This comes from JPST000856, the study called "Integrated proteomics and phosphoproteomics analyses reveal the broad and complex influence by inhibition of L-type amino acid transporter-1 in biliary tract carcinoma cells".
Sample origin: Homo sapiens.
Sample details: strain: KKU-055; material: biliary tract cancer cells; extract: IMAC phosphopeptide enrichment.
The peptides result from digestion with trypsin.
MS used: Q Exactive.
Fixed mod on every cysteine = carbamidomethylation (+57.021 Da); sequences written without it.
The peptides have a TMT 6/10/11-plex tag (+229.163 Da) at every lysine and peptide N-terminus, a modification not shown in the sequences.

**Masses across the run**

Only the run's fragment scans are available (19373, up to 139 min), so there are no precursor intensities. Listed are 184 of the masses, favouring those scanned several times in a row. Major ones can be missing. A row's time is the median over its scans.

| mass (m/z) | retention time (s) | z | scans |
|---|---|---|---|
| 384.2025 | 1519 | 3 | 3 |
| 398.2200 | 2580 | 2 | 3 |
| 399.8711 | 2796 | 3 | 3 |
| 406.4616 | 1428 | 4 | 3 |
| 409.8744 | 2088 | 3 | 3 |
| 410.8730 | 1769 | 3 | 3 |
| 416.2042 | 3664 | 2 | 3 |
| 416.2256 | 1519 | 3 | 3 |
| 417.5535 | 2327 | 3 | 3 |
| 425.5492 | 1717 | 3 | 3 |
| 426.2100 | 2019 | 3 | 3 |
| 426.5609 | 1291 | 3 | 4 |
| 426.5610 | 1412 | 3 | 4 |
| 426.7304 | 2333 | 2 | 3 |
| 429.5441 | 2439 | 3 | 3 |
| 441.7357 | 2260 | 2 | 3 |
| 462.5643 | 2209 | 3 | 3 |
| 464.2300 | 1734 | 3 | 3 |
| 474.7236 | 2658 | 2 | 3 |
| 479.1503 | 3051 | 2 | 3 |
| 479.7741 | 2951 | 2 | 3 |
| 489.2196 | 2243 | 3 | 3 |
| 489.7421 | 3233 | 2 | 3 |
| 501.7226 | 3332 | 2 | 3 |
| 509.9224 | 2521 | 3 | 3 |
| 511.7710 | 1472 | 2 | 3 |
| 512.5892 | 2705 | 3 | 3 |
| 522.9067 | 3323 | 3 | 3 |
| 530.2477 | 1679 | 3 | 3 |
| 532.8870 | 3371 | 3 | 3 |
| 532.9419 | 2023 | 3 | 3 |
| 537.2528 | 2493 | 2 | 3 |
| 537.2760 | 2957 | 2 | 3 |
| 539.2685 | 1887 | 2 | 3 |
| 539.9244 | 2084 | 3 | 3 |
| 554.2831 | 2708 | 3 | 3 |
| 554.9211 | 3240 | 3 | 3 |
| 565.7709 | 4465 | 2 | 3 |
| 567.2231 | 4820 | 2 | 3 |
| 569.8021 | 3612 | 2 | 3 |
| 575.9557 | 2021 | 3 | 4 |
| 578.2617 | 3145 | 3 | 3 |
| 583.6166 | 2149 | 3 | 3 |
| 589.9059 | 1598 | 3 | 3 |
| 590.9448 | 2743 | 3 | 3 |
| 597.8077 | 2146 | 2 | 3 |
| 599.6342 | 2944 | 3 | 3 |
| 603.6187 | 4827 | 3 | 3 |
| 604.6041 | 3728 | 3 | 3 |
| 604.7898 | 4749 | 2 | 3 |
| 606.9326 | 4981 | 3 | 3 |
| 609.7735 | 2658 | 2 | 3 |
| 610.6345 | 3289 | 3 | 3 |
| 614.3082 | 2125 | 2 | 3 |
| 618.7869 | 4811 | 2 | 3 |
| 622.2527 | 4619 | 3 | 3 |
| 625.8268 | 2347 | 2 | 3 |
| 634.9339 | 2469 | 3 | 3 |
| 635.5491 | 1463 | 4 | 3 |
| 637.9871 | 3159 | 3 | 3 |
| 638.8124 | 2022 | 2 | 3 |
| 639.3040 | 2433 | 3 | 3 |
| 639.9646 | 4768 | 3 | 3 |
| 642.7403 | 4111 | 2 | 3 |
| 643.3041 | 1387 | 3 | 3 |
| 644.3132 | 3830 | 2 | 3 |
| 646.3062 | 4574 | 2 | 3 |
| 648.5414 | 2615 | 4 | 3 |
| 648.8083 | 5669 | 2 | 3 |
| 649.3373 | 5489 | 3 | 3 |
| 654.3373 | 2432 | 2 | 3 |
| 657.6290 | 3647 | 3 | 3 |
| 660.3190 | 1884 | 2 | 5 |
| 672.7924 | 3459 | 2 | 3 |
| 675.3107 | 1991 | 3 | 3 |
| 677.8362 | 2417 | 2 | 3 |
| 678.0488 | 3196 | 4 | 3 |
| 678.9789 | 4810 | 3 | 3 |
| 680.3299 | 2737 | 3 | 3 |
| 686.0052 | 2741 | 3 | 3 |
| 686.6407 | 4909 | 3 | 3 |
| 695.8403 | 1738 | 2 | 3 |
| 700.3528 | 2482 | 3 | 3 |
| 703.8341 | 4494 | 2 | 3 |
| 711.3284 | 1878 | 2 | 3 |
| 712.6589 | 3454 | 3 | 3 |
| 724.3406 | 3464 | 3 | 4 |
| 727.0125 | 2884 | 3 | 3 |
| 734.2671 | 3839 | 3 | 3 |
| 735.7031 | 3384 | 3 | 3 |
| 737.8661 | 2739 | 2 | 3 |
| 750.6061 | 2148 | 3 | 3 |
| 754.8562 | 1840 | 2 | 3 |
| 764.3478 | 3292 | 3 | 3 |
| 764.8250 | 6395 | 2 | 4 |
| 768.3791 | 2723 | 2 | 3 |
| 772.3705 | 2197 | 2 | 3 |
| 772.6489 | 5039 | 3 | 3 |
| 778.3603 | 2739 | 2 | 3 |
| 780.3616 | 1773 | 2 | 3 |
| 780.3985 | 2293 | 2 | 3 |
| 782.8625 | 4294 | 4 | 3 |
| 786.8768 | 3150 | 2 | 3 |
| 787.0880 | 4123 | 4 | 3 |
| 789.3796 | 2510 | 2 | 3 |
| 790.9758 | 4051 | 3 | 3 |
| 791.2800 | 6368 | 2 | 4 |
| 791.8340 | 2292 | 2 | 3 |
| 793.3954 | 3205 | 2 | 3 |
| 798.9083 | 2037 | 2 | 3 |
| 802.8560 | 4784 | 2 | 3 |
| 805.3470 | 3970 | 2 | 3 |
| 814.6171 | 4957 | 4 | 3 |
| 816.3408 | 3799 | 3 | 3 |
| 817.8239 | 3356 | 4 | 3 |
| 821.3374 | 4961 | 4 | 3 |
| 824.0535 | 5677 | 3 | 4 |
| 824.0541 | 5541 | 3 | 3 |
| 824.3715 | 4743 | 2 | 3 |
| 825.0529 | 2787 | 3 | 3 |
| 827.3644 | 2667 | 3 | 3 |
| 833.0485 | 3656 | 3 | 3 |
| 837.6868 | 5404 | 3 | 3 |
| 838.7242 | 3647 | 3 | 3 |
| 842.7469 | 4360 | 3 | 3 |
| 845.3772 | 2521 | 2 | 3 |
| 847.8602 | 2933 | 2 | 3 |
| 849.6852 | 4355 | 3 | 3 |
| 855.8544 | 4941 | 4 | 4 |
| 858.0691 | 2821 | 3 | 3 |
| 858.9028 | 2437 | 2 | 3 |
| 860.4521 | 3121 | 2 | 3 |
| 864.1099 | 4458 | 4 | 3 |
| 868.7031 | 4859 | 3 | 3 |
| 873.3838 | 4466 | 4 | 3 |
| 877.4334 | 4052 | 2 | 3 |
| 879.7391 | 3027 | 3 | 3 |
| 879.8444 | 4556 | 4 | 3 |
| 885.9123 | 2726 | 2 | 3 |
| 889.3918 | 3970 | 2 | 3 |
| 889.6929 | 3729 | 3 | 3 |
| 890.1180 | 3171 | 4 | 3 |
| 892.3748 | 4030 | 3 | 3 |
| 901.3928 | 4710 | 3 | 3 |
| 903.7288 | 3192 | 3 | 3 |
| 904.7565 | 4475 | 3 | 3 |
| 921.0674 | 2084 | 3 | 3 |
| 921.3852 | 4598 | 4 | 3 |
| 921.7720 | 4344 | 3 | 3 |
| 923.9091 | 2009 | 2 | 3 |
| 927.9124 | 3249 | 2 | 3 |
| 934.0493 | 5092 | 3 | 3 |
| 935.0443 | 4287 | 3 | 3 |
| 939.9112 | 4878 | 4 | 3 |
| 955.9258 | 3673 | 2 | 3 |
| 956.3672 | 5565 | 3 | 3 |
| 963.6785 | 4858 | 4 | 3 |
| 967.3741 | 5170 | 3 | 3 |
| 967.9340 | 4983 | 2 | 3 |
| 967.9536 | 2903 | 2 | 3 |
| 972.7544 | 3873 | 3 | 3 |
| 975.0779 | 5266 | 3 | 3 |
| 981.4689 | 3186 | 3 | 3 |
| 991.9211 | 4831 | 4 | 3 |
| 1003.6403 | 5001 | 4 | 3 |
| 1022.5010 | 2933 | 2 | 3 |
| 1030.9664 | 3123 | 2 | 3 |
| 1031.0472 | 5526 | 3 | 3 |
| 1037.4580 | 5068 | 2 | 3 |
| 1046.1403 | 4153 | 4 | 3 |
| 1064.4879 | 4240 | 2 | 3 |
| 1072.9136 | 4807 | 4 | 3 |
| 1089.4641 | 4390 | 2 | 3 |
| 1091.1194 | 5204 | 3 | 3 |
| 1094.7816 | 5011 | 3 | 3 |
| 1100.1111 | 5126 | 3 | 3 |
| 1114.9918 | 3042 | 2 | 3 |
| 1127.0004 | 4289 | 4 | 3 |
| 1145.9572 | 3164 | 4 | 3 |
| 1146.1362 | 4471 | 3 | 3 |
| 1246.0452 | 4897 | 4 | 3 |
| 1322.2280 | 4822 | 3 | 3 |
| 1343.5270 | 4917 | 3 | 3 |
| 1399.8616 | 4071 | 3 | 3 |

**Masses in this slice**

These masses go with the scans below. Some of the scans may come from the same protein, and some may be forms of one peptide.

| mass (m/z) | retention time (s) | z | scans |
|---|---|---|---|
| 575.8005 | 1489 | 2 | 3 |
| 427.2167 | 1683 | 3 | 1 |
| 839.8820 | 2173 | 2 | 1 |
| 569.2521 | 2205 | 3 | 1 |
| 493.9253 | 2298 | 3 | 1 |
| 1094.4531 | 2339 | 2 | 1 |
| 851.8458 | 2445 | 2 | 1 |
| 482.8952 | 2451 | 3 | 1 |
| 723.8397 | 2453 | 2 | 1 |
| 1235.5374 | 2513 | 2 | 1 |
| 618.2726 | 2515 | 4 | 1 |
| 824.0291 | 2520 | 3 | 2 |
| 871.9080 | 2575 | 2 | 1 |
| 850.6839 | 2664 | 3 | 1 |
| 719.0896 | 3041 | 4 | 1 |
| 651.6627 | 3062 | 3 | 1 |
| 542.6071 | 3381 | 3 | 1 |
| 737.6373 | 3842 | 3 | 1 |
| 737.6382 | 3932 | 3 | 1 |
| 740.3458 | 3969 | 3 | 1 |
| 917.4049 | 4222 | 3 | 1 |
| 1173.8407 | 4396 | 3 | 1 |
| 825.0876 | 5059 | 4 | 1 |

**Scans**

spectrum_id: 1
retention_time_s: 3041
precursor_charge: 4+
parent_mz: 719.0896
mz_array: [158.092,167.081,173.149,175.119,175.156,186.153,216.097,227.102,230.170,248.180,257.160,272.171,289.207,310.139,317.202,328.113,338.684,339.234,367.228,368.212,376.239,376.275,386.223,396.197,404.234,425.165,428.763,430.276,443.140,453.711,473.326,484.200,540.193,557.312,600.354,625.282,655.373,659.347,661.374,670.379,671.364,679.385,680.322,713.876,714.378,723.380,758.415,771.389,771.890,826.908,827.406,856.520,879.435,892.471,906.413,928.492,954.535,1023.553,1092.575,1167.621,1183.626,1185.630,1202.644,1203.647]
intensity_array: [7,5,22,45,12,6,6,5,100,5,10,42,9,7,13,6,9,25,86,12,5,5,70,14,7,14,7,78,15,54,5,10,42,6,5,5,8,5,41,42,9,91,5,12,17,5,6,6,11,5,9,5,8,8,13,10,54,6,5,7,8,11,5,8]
ID: HPPDDDLSQDSPEQEASKS[+79.9663]PR
Estimated confidence: high, 85%
Also possible: HPPDDDLSQDSPEQEAS[+79.9663]KSPR (very low, 10%)
From: Forkhead box protein J2 (FOXJ2, Q9P0K8)
Assignments for the first candidate:
175.119 y1 +R
272.171 y2 +P
367.228 b1 +H
338.684 b4^2+ +PPD
396.197 b5^2+ +D
906.413 b6 +D
453.711 b6^2+
158.092 y1-NH3
856.520 y6-H3PO4
428.763 y6-H3PO4^2+
557.312 y8-H3PO4^2+
713.876 y11-H3PO4^2+
771.389 y12-H3PO4^2+
339.234 a1
310.139 internal PPD
328.113 internal PDD
425.165 internal PPDD
443.140 internal PDDD
484.200 internal PEQE
540.193 internal PPDDD
230.170 intact tag
714.378 y11-H3PO4^2+ iso1

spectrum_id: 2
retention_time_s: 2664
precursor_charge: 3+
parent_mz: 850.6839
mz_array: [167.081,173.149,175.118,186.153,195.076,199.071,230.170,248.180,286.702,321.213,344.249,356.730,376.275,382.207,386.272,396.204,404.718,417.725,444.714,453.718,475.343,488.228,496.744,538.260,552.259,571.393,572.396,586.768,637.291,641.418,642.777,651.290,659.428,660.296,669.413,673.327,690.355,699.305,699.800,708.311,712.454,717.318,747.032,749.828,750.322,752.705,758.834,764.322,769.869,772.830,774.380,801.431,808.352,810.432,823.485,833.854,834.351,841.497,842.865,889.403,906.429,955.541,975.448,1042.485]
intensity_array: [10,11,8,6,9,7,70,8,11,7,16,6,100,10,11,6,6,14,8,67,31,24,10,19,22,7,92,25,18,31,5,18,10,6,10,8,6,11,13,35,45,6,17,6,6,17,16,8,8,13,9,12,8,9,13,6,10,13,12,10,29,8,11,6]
ID: RSCGTDS[+79.9663]QS[+79.9663]ENEAS[+79.9663]PVK
Estimated confidence: very high, 99%
From: AN1-type zinc finger protein 3 (ZFAND3, Q9H8U3)
Assignments:
376.275 y1 +K
475.343 y2 +V
572.396 y3 +P
286.702 y3^2+
810.432 y5 +AS[+79.9663]
386.272 b1 +R
690.355 b4 +SCG
396.204 b5^2+ +T
906.429 b6 +D
453.718 b6^2+
641.418 y4-H3PO4
321.213 y4-H3PO4^2+
712.454 y5-H3PO4
356.730 y5-H3PO4^2+
841.497 y6-H3PO4
955.541 y7-H3PO4
673.327 b4-NH3
774.380 b5-NH3
889.403 b6-NH3
444.714 b6-H2O^2+
975.448 b7-H3PO4
488.228 b7-H3PO4^2+
552.259 b8-H3PO4^2+
230.170 intact tag

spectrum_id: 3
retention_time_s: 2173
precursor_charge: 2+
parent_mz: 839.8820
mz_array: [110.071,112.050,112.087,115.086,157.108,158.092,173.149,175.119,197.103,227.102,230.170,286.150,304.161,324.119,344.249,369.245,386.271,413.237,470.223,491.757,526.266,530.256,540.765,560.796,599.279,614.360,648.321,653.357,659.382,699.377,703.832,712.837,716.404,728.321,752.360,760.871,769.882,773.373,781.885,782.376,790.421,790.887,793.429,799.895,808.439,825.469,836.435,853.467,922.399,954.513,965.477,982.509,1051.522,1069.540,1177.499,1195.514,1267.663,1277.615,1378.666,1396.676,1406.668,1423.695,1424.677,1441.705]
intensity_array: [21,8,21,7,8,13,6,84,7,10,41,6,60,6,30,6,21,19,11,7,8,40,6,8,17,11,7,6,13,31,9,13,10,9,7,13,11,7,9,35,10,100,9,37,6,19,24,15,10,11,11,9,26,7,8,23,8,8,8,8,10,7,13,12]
ID: RSWGHES[+79.9663]PEER
Estimated confidence: very high, 99%
From: G patch domain-containing protein 8 (GPATCH8, Q9UKJ3)
Assignments:
175.119 y1 +R
304.161 y2 +E
530.256 y4 +PE
386.271 b1 +R
659.382 b3 +SW
716.404 b4 +G
853.467 b5 +H
982.509 b6 +E
491.757 b6^2+
157.108 y1-H2O
158.092 y1-NH3
286.150 y2-H2O
599.279 y5-H3PO4
728.321 y6-H3PO4
922.399 y8-H3PO4
1195.514 y10-H3PO4
699.377 b4-NH3
836.435 b5-NH3
965.477 b6-NH3
1051.522 b7-H3PO4
526.266 b7-H3PO4^2+
1277.615 b9-H3PO4
1406.668 b10-H3PO4
703.832 b10-H3PO4^2+
825.469 a5
954.513 a6
790.887 precursor-H3PO4^2+
227.102 internal PE
110.071 H immonium
112.087 R-NH3 immonium
230.170 intact tag

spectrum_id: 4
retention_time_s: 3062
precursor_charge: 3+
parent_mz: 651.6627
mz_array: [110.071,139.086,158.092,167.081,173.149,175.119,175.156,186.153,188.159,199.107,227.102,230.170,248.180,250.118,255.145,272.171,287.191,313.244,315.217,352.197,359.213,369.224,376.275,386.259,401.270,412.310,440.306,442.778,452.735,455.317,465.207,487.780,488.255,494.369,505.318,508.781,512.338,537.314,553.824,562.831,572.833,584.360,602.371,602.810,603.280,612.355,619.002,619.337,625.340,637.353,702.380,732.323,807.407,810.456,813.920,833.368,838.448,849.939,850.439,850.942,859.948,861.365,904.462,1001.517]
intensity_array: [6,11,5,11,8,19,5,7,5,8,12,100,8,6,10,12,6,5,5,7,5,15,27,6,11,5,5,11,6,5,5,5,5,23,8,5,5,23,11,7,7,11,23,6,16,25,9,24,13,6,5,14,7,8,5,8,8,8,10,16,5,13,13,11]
ID: EEEDKDDEEK
Estimated confidence: moderate, 80%
Also possible: something else (very low, 20%)
Assignments:
376.275 y1 +K
505.318 y2 +E
359.213 b1 +E
488.255 b2 +E
732.323 b4 +ED
602.810 b6^2+ +KD
230.170 intact tag

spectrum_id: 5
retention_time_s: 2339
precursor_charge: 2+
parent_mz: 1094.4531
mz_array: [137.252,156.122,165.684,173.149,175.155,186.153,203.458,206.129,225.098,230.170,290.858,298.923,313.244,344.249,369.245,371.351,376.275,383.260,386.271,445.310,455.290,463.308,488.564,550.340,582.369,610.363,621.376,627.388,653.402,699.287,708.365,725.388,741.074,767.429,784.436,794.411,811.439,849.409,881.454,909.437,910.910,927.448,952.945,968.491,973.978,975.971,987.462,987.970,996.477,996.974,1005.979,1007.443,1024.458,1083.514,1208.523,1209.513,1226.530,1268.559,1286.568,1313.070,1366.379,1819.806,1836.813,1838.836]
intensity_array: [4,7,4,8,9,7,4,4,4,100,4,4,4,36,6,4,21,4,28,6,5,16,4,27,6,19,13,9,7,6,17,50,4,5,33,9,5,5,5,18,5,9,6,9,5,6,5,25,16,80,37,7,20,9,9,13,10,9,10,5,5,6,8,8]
ID: RSHDS[+79.9663]DDS[+79.9663]DYASSK
Estimated confidence: very high, 99%
From: G patch domain-containing protein 8 (GPATCH8, Q9UKJ3)
Assignments:
376.275 y1 +K
463.308 y2 +S
550.340 y3 +S
621.376 y4 +A
784.436 y5 +Y
386.271 b1 +R
610.363 b3 +SH
725.388 b4 +D
881.454 y6-H2O
968.491 y7-H3PO4
1083.514 y8-H3PO4
455.290 b2-H2O
708.365 b4-NH3
794.411 b5-H3PO4
909.437 b6-H3PO4
1024.458 b7-H3PO4
445.310 a2
582.369 a3
230.170 intact tag

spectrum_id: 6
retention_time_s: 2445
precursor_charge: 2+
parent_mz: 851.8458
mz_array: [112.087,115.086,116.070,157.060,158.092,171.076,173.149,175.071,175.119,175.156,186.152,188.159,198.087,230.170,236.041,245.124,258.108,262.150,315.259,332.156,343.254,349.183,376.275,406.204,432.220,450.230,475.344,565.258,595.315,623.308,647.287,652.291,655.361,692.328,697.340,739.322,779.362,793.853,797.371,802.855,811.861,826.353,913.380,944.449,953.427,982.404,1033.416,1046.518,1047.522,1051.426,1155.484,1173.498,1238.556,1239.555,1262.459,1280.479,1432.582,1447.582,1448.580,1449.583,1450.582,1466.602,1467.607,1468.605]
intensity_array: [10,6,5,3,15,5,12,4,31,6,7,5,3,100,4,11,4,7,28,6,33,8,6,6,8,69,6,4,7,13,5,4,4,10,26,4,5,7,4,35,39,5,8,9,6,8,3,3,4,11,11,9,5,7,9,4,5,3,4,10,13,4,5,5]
ID: unassigned

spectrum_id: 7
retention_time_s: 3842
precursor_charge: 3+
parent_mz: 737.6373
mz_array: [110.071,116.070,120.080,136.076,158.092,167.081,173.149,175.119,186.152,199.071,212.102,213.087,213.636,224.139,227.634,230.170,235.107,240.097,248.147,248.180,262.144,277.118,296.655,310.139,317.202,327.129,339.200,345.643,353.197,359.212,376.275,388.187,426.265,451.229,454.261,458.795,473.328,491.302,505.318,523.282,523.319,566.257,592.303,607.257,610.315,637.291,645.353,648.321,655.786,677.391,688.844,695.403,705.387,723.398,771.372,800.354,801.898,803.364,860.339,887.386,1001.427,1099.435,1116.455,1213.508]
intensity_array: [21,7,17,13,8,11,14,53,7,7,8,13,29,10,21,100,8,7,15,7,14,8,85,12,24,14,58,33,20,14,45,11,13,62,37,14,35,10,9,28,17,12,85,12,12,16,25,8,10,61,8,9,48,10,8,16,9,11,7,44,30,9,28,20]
ID: SHS[+79.9663]S[+79.9663]LPPN[+0.9840]NSYADFER
Estimated confidence: moderate, 80%
Also possible: SHS[+79.9663]S[+79.9663]LPPNN[+0.9840]SYADFER (very low, 10%)
From: Death-associated protein kinase 3 (DAPK3, O43293)
Assignments for the first candidate:
175.119 y1 +R
451.229 y3 +FE
566.257 y4 +D
637.291 y5 +A
800.354 y6 +Y
887.386 y7 +S
1001.427 y8 +N
1116.455 y9 +N[+0.9840]
1213.508 y10 +P
607.257 y10^2+
655.786 y11^2+ +P
317.202 b1 +S
454.261 b2 +H
227.634 b2^2+
158.092 y1-NH3
1099.435 y9-NH3
523.282 b3-H3PO4
262.144 b3-H3PO4^2+
345.643 b4-H3PO4^2+
803.364 b5-H3PO4
426.265 a2
310.139 internal PPN[+0.9840]
327.129 internal PN[+0.9840]N
110.071 H immonium
120.080 F immonium
136.076 Y immonium
230.170 intact tag

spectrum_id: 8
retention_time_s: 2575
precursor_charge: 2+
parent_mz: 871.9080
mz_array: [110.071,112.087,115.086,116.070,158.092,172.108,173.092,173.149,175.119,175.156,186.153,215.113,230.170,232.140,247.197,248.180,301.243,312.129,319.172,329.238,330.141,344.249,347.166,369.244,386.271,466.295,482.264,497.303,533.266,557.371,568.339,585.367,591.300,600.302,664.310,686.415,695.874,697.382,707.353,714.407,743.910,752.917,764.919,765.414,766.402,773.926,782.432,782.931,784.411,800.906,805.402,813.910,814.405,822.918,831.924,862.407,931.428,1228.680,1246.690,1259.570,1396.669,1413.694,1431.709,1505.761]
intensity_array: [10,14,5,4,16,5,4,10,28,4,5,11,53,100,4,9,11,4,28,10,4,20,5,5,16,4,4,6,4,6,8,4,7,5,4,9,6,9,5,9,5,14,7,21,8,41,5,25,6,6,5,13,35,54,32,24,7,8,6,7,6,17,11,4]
ID: RAGAES[+79.9663]PTMSVDGR
Estimated confidence: high, 95%
From: Zinc finger protein 217 (ZNF217, O75362)
Assignments:
175.119 y1 +R
232.140 y2 +G
347.166 y3 +D
533.266 y5 +SV
664.310 y6 +M
862.407 y8 +PT
386.271 b1 +R
585.367 b4 +AGA
714.407 b5 +E
158.092 y1-NH3
215.113 y2-NH3
330.141 y3-NH3
931.428 y9-H3PO4
1259.570 y13-H3PO4
497.303 b3-NH3
568.339 b4-NH3
697.382 b5-NH3
600.302 b10-H3PO4^2+
1413.694 b12-H3PO4
707.353 b12-H3PO4^2+
557.371 a4
686.415 a5
822.918 precursor-H3PO4^2+
112.087 R-NH3 immonium
230.170 intact tag

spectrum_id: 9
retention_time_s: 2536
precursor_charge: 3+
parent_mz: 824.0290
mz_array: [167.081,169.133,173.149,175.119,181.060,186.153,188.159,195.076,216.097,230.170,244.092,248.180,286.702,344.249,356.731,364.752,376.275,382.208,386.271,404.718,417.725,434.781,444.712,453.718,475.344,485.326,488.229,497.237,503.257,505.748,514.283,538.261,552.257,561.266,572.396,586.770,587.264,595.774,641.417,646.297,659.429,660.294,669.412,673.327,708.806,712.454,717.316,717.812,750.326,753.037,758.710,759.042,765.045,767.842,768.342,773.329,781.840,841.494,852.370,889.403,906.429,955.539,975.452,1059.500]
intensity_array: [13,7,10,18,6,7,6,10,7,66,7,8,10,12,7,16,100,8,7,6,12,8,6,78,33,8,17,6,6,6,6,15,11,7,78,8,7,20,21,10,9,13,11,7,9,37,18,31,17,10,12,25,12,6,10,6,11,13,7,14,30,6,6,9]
Compared with scan 2, this peptide measures about 79.96 Da lighter. Shared peaks include that scan's b1, b6, b6^2+, y1, y2, y3 and y3^2+.
ID: RSCGTDS[+79.9663]QSENEAS[+79.9663]PVK
Estimated confidence: moderate, 75%
Also possible: RSCGTDSQS[+79.9663]ENEAS[+79.9663]PVK (very low, 25%)
From: AN1-type zinc finger protein 3 (ZFAND3, Q9H8U3)
Assignments for the first candidate:
376.275 y1 +K
475.344 y2 +V
572.396 y3 +P
286.702 y3^2+
386.271 b1 +R
906.429 b6
453.718 b6^2+
641.417 y4-H3PO4
712.454 y5-H3PO4
356.731 y5-H3PO4^2+
841.494 y6-H3PO4
955.539 y7-H3PO4
673.327 b4-NH3
889.403 b6-NH3
444.712 b6-H2O^2+
975.452 b7-H3PO4
488.229 b7-H3PO4^2+
552.257 b8-H3PO4^2+
595.774 b9-H3PO4^2+
660.294 b10-H3PO4^2+
717.316 b11-H3PO4^2+
781.840 b12-H3PO4^2+
216.097 internal QS
244.092 internal EN
230.170 intact tag
717.812 b11-H3PO4^2+ iso1

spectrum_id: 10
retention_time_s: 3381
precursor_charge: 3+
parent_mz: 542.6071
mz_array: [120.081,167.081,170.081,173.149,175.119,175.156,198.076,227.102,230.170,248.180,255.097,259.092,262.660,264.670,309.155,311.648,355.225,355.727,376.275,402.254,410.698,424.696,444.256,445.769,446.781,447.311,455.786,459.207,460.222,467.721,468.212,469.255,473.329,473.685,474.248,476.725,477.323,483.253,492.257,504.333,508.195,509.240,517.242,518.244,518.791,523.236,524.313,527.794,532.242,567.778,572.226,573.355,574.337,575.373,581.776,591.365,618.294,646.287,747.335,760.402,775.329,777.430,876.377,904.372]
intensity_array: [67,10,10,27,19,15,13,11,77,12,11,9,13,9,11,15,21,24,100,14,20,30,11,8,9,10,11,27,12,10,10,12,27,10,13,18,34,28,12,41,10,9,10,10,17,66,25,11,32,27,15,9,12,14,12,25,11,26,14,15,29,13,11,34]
ID: DDGEEEFAGAK
Estimated confidence: very high, 99%
From: Cell cycle and apoptosis regulator protein 2 (CCAR2, Q8N163)
Assignments:
376.275 y1 +K
447.311 y2 +A
504.333 y3 +G
575.373 y4 +A
460.222 b2 +DD
517.242 b3 +G
646.287 b4 +E
775.329 b5 +E
904.372 b6 +E
618.294 a4
747.335 a5
876.377 a6
120.081 F immonium
230.170 intact tag

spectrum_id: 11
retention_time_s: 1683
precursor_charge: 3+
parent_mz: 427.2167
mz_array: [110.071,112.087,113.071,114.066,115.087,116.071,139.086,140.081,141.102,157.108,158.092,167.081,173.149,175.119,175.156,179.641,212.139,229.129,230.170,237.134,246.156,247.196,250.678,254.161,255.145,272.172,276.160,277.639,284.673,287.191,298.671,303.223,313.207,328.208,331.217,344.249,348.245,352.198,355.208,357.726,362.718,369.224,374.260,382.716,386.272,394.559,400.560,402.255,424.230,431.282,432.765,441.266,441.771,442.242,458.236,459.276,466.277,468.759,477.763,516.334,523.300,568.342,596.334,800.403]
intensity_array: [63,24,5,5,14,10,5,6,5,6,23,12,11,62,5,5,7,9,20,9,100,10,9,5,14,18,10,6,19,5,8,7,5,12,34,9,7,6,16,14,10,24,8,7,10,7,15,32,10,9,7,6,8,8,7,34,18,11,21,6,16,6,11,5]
ID: TAPRS[+79.9663]PDAR
Estimated confidence: very high, 99%
From: Diacylglycerol kinase eta (DGKH, Q86XP1)
Assignments:
175.119 y1 +R
246.156 y2 +A
458.236 y4 +PD
331.217 b1 +T
402.255 b2 +A
328.208 b4^2+ +PR
157.108 y1-H2O
158.092 y1-NH3
229.129 y2-NH3
362.718 b5-H3PO4^2+
468.759 b7-H3PO4^2+
303.223 a1
374.260 a2
394.559 precursor-H3PO4^3+
112.087 R-NH3 immonium
230.170 intact tag

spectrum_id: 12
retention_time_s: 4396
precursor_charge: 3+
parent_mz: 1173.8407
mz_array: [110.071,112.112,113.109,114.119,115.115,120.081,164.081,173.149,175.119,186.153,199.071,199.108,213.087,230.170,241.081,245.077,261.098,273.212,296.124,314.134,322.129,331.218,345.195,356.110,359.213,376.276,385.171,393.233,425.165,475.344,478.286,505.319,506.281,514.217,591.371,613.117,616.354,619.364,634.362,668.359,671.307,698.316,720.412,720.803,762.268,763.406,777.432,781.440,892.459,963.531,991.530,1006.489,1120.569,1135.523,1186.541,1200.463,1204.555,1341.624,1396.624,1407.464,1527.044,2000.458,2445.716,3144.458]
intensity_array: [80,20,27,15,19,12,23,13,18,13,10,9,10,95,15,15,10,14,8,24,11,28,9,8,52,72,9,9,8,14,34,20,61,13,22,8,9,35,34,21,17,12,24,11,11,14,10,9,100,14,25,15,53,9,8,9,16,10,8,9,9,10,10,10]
ID: no reliable match

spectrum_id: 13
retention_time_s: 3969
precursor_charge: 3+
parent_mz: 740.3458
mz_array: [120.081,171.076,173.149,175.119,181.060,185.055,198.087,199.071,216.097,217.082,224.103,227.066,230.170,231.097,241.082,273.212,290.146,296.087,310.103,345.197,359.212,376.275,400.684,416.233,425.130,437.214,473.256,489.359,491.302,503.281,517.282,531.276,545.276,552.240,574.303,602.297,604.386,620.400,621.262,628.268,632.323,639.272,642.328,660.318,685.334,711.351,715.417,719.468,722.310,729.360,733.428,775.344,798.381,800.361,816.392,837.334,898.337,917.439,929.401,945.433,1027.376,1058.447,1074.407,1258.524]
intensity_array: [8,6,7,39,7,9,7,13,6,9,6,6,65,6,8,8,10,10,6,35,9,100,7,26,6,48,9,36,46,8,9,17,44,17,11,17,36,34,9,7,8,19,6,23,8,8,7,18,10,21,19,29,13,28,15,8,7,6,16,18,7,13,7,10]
ID: ENET[+79.9663]DEENTEVMIK
Estimated confidence: very high, 99%
From: Regulator of nonsense transcripts 2 (UPF2, Q9HAU5)
Assignments:
376.275 y1 +K
489.359 y2 +I
620.400 y3 +M
719.468 y4 +V
359.212 b1 +E
473.256 b2 +N
602.297 b3 +E
898.337 b5 +T[+79.9663]D
1027.376 b6 +E
685.334 b4-H3PO4
800.361 b5-H3PO4
929.401 b6-H3PO4
1058.447 b7-H3PO4
574.303 a3
230.170 intact tag

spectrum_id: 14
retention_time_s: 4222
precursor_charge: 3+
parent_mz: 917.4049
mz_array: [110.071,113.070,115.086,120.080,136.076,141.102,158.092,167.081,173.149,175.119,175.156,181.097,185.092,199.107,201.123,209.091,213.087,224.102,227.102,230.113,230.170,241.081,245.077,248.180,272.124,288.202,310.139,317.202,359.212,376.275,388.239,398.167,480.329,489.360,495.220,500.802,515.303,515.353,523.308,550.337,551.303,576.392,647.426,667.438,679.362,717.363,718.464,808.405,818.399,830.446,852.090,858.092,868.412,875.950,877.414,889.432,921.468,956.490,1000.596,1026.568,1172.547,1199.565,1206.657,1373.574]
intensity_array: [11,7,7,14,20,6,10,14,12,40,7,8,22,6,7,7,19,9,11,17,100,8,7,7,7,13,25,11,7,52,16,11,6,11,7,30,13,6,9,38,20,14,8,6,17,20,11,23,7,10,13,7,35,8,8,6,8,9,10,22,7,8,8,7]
ID: SAYQEY[+79.9663]DS[+79.9663]DSDVPEELKR at M+1
Estimated confidence: low, 45%
Also possible: SAYQEYDS[+79.9663]DS[+79.9663]DVPEELKR at M+1 (very low, 20%); SAYQEY[+79.9663]DSDS[+79.9663]DVPEELKR at M+1 (very low, 20%)
From: Syndetin (VPS50, Q96JG6)
Assignments for the first candidate:
175.119 y1 +R
1000.596 y6
500.802 y6^2+
550.337 y7^2+ +V
317.202 b1 +S
388.239 b2 +A
551.303 b3 +Y
679.362 b4 +Q
808.405 b5 +E
158.092 y1-NH3
515.353 y2-NH3
523.308 a3
136.076 Y immonium
230.170 intact tag

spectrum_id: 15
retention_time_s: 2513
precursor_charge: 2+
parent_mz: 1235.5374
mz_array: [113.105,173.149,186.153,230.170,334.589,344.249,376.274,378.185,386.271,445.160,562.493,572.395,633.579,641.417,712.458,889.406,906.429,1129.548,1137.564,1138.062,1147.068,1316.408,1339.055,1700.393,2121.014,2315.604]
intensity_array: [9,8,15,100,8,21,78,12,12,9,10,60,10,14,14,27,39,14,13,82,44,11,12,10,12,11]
Relative to scan 2, the neutral mass is about 79.97 Da lighter. The peaks in common include scan 2's b1, b6, y1 and y3.
ID: RSCGTDSQS[+79.9663]ENEAS[+79.9663]PVK
Estimated confidence: low, 55%
Also possible: RSCGTDS[+79.9663]QSENEAS[+79.9663]PVK (very low, 35%)
From: AN1-type zinc finger protein 3 (ZFAND3, Q9H8U3)
Assignments for the first candidate:
376.274 y1 +K
572.395 y3 +PV
386.271 b1 +R
906.429 b6
641.417 y4-H3PO4
712.458 y5-H3PO4
889.406 b6-NH3
230.170 intact tag

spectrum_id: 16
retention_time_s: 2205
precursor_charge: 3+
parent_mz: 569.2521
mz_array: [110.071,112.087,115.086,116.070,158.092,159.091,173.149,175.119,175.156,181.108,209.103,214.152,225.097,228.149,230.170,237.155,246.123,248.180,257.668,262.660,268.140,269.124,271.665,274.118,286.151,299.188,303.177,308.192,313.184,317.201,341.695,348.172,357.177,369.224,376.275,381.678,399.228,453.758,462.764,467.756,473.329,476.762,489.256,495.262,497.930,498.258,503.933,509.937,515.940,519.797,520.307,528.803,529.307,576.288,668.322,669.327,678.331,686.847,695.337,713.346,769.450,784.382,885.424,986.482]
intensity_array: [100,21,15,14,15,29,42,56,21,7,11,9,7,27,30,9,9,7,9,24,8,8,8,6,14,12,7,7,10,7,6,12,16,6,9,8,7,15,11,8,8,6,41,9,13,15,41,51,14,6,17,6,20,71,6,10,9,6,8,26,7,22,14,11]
ID: SRS[+79.9663]T[+79.9663]TAHSWQR
Estimated confidence: low, 40%
Also possible: S[+79.9663]RS[+79.9663]TTAHSWQR (very low, 35%); S[+79.9663]RST[+79.9663]TAHSWQR (very low, 15%)
From: G patch domain-containing protein 8 (GPATCH8, Q9UKJ3)
Assignments for the first candidate:
175.119 y1 +R
303.177 y2 +Q
489.256 y3 +W
576.288 y4 +S
713.346 y5 +H
357.177 y5^2+
784.382 y6 +A
885.424 y7 +T
317.201 b1 +S
237.155 b2^2+ +R
158.092 y1-NH3
286.151 y2-NH3
695.337 y5-H2O
348.172 y5-H2O^2+
228.149 b2-H2O^2+
271.665 b3-H3PO4^2+
181.108 internal AH-CO
209.103 internal AH
225.097 internal HS
246.123 internal SW-CO
274.118 internal SW
110.071 H immonium
112.087 R-NH3 immonium
159.091 W immonium
230.170 intact tag

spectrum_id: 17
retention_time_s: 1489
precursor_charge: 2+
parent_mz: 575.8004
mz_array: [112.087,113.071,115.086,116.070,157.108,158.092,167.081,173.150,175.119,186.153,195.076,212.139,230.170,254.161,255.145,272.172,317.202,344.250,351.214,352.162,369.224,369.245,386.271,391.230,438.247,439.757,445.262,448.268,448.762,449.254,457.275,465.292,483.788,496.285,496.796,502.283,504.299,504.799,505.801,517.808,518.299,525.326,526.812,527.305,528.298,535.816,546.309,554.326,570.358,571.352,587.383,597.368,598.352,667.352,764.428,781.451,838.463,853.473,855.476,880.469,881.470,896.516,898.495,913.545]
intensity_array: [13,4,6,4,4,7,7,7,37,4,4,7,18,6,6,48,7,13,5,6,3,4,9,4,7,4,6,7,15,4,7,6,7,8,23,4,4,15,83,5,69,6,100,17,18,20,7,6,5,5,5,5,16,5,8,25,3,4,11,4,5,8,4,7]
ID: RQTPS[+79.9663]PR
Estimated confidence: very high, 99%
From: Genetic suppressor element 1 (GSE1, Q14687)
Assignments:
175.119 y1 +R
272.172 y2 +P
386.271 b1 +R
157.108 y1-H2O
158.092 y1-NH3
254.161 y2-H2O
255.145 y2-NH3
438.247 y4-H3PO4
667.352 y6-H3PO4
597.368 b3-H2O
598.352 b3-NH3
781.451 b5-H3PO4
391.230 b5-H3PO4^2+
439.757 b6-H3PO4^2+
587.383 a3
526.812 precursor-H3PO4^2+
112.087 R-NH3 immonium
230.170 intact tag

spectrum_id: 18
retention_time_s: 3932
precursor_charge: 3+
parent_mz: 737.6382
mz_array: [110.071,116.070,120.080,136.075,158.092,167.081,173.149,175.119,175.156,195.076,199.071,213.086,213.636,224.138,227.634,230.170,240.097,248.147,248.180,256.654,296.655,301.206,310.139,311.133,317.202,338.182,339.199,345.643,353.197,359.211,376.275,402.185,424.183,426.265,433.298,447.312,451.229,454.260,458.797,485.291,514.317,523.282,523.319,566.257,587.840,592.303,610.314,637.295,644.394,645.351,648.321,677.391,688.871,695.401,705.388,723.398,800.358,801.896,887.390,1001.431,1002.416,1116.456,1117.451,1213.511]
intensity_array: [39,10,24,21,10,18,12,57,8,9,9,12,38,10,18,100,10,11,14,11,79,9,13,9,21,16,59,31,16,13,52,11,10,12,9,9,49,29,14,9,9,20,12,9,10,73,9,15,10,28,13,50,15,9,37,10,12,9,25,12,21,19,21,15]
ID: SHS[+79.9663]S[+79.9663]LPPN[+0.9840]NSYADFER
Estimated confidence: low, 55%
Also possible: SHS[+79.9663]S[+79.9663]LPPNN[+0.9840]SYADFER (very low, 35%)
From: Death-associated protein kinase 3 (DAPK3, O43293)
Assignments for the first candidate:
175.119 y1 +R
451.229 y3 +FE
566.257 y4 +D
637.295 y5 +A
800.358 y6 +Y
887.390 y7 +S
1001.431 y8 +N
1116.456 y9 +N[+0.9840]
1213.511 y10 +P
317.202 b1 +S
454.260 b2 +H
227.634 b2^2+
311.133 b3^2+ +S[+79.9663]
158.092 y1-NH3
523.282 b3-H3PO4
345.643 b4-H3PO4^2+
402.185 b5-H3PO4^2+
426.265 a2
310.139 internal PPN[+0.9840]
424.183 internal PPN[+0.9840]N
110.071 H immonium
120.080 F immonium
136.075 Y immonium
230.170 intact tag
1117.451 y9 iso1

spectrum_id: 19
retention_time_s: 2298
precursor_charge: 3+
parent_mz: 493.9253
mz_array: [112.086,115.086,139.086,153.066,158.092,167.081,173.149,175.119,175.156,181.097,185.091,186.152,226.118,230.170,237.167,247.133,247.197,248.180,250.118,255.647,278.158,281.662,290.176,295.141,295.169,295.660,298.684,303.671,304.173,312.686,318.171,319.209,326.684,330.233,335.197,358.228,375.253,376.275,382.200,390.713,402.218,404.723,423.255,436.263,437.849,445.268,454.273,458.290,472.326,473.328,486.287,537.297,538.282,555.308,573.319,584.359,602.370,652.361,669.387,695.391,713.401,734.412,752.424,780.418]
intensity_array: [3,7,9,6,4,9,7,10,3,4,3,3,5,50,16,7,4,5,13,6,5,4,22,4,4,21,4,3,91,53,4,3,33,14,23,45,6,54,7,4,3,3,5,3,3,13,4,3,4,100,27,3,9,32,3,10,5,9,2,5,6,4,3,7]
ID: QQS[+79.9663]PQEPK
Estimated confidence: very high, 99%
From: LIM domain and actin-binding protein 1 (LIMA1, Q9UHB6)
Assignments:
376.275 y1 +K
473.328 y2 +P
237.167 y2^2+
602.370 y3 +E
358.228 b1 +Q
486.287 b2 +Q
584.359 y3-H2O
713.401 y4-NH3
555.308 b3-H3PO4
652.361 b4-H3PO4
780.418 b5-H3PO4
330.233 a1
458.290 a2
230.170 intact tag

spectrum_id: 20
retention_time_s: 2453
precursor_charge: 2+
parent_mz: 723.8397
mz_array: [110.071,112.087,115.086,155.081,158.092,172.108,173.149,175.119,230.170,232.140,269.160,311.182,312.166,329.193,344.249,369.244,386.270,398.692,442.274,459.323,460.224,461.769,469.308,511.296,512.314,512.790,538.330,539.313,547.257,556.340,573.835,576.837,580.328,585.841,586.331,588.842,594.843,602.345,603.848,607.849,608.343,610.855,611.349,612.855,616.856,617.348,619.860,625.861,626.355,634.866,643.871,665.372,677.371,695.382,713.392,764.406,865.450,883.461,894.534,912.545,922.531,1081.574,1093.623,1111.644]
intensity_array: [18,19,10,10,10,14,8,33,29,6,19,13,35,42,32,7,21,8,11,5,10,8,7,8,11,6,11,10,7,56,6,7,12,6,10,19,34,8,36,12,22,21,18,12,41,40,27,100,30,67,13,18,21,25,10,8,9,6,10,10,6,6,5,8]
ID: RTS[+79.9663]PSS[+79.9663]LPGR
Estimated confidence: moderate, 70%
Also possible: RTS[+79.9663]PS[+79.9663]SLPGR (very low, 10%); RT[+79.9663]SPSS[+79.9663]LPGR (very low, 10%)
From: Transmembrane protein 201 (TMEM201, Q5SNT2)
Assignments for the first candidate:
175.119 y1 +R
232.140 y2 +G
329.193 y3 +P
442.274 y4 +L
386.270 b1 +R
158.092 y1-NH3
311.182 y3-H2O
312.166 y3-NH3
511.296 y5-H3PO4
695.382 y7-H3PO4
469.308 b2-H2O
556.340 b3-H3PO4
459.323 a2
112.087 R-NH3 immonium
230.170 intact tag

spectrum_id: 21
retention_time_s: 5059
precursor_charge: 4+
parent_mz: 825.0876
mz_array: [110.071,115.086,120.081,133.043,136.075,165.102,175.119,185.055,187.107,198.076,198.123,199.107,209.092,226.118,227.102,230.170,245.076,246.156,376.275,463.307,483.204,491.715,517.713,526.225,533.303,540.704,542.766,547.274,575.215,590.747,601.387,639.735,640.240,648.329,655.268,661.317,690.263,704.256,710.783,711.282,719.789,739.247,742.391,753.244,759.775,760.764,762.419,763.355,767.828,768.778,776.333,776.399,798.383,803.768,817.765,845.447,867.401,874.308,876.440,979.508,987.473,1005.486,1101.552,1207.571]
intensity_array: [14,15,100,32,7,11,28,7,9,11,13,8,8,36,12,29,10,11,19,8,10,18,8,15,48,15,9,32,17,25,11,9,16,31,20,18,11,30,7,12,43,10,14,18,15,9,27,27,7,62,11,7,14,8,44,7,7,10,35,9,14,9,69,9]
ID: AMDNHS[+79.9663]DS[+79.9663]EEELAAFCPQLDDSTVAR
Estimated confidence: very high, 99%
From: Reticulophagy regulator 3 (RETREG3, Q86VR2)
Assignments:
175.119 y1 +R
246.156 y2 +A
533.303 y5 +STV
648.329 y6 +D
763.355 y7 +D
876.440 y8 +L
1101.552 y10 +PQ
547.274 b3 +AMD
661.317 b4 +N
798.383 b5 +H
540.704 b7^2+ +S[+79.9663]D
753.244 b10^2+ +S[+79.9663]EE
817.765 b11^2+ +E
874.308 b12^2+ +L
987.473 y9-NH3
542.766 y10-NH3^2+
867.401 b6-H3PO4
491.715 b7-H3PO4^2+
575.215 b8-H3PO4^2+
639.735 b9-H3PO4^2+
704.256 b10-H3PO4^2+
768.778 b11-H3PO4^2+
198.123 internal PQ-CO
226.118 internal PQ
110.071 H immonium
120.081 F immonium
133.043 C(cam) immonium
230.170 intact tag

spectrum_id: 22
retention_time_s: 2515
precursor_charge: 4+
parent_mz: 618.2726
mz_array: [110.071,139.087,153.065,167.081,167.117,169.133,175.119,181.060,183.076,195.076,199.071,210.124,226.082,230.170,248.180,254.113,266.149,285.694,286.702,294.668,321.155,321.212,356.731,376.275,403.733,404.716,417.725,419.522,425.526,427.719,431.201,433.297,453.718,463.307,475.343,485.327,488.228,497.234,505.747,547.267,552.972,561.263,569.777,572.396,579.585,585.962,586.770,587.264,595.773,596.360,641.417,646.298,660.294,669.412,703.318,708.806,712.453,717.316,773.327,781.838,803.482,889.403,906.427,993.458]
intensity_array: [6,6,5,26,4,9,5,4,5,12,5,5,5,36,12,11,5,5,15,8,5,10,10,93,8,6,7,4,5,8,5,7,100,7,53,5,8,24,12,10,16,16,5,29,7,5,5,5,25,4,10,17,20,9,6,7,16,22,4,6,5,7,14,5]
Against scan 2, this peptide measures about 79.97 Da lighter. Recurring here: that scan's b6, b6^2+, y1, y2, y3 and y3^2+.
ID: RSCGTDSQS[+79.9663]ENEAS[+79.9663]PVK
Estimated confidence: very high, 99%
From: AN1-type zinc finger protein 3 (ZFAND3, Q9H8U3)
Assignments:
376.275 y1 +K
475.343 y2 +V
572.396 y3 +P
286.702 y3^2+
906.427 b6
453.718 b6^2+
993.458 b7 +S
497.234 b7^2+
561.263 b8^2+ +Q
641.417 y4-H3PO4
321.212 y4-H3PO4^2+
712.453 y5-H3PO4
356.731 y5-H3PO4^2+
889.403 b6-NH3
488.228 b7-H2O^2+
595.773 b9-H3PO4^2+
660.294 b10-H3PO4^2+
717.316 b11-H3PO4^2+
781.838 b12-H3PO4^2+
230.170 intact tag

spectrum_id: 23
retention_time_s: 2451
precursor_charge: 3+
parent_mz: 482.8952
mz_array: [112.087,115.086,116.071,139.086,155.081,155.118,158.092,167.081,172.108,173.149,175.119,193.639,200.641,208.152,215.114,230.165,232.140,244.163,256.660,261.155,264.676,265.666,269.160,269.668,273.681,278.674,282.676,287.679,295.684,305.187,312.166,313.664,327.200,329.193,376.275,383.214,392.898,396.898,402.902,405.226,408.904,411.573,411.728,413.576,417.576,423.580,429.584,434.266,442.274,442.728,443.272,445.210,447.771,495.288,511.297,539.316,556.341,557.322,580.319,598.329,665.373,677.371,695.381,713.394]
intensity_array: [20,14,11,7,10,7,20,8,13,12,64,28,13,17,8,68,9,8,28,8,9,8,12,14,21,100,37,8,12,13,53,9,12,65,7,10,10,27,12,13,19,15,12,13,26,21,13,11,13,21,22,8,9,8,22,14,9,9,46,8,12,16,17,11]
ID: RTS[+79.9663]PSS[+79.9663]LPGR
Estimated confidence: moderate, 80%
Also possible: RTS[+79.9663]PS[+79.9663]SLPGR (very low, 15%)
From: Transmembrane protein 201 (TMEM201, Q5SNT2)
Assignments for the first candidate:
175.119 y1 +R
232.140 y2 +G
329.193 y3 +P
442.274 y4 +L
193.639 b1^2+ +R
244.163 b2^2+ +T
158.092 y1-NH3
215.114 y2-NH3
312.166 y3-NH3
511.297 y5-H3PO4
598.329 y6-H3PO4
695.381 y7-H3PO4
556.341 b3-H3PO4
278.674 b3-H3PO4^2+
327.200 b4-H3PO4^2+
112.087 R-NH3 immonium

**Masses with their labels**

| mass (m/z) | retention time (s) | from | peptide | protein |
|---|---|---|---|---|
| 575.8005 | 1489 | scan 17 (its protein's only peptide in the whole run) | RQTPS[+79.9663]PR | GSE1 (rests on one peptide) |
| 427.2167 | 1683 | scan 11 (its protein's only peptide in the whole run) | TAPRS[+79.9663]PDAR | DGKH (rests on one peptide) |
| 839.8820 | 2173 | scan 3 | RSWGHES[+79.9663]PEER | GPATCH8 |
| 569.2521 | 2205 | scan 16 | SRS[+79.9663]T[+79.9663]TAHSWQR (site uncertain) | GPATCH8 |
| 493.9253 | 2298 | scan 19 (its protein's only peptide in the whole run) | QQS[+79.9663]PQEPK | LIMA1 (rests on one peptide) |
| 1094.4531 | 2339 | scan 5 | RSHDS[+79.9663]DDS[+79.9663]DYASSK | GPATCH8 |
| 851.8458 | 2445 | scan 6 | not assigned | - |
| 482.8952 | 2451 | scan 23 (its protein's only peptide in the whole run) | RTS[+79.9663]PSS[+79.9663]LPGR (site uncertain) | TMEM201 (rests on one peptide) |
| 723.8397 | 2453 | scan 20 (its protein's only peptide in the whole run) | RTS[+79.9663]PSS[+79.9663]LPGR (site uncertain) | TMEM201 (rests on one peptide) |
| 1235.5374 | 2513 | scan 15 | RSCGTDSQS[+79.9663]ENEAS[+79.9663]PVK (site uncertain) | ZFAND3 |
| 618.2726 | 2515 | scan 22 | RSCGTDSQS[+79.9663]ENEAS[+79.9663]PVK | ZFAND3 |
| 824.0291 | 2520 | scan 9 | RSCGTDS[+79.9663]QSENEAS[+79.9663]PVK (site uncertain) | ZFAND3 |
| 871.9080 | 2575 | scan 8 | RAGAES[+79.9663]PTMSVDGR | ZNF217 |
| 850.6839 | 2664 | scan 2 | RSCGTDS[+79.9663]QS[+79.9663]ENEAS[+79.9663]PVK | ZFAND3 |
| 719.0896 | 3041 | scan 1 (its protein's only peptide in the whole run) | HPPDDDLSQDSPEQEASKS[+79.9663]PR (site uncertain) | FOXJ2 (rests on one peptide) |
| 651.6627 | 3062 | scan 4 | EEEDKDDEEK (uncertain) | - |
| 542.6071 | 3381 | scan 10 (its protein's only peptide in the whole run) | DDGEEEFAGAK | CCAR2 (rests on one peptide) |
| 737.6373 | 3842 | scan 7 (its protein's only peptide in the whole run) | SHS[+79.9663]S[+79.9663]LPPN[+0.9840]NSYADFER (uncertain) | DAPK3 (rests on one peptide) |
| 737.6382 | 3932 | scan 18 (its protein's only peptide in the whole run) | SHS[+79.9663]S[+79.9663]LPPN[+0.9840]NSYADFER (uncertain) | DAPK3 (rests on one peptide) |
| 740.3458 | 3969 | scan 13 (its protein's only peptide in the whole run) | ENET[+79.9663]DEENTEVMIK | UPF2 (rests on one peptide) |
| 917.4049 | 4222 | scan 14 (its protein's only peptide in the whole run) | SAYQEY[+79.9663]DS[+79.9663]DSDVPEELKR at M+1 (site uncertain) | VPS50 (rests on one peptide) |
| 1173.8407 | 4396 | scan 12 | not assigned | - |
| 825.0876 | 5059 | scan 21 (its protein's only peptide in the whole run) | AMDNHS[+79.9663]DS[+79.9663]EEELAAFCPQLDDSTVAR | RETREG3 (rests on one peptide) |

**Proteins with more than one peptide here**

- Scans 3, 5 and 16: 3 peptides of G patch domain-containing protein 8 (GPATCH8, Q9UKJ3). These scans cover residues 907-920, 974-984 and 1008-1018 of its 1502 residues.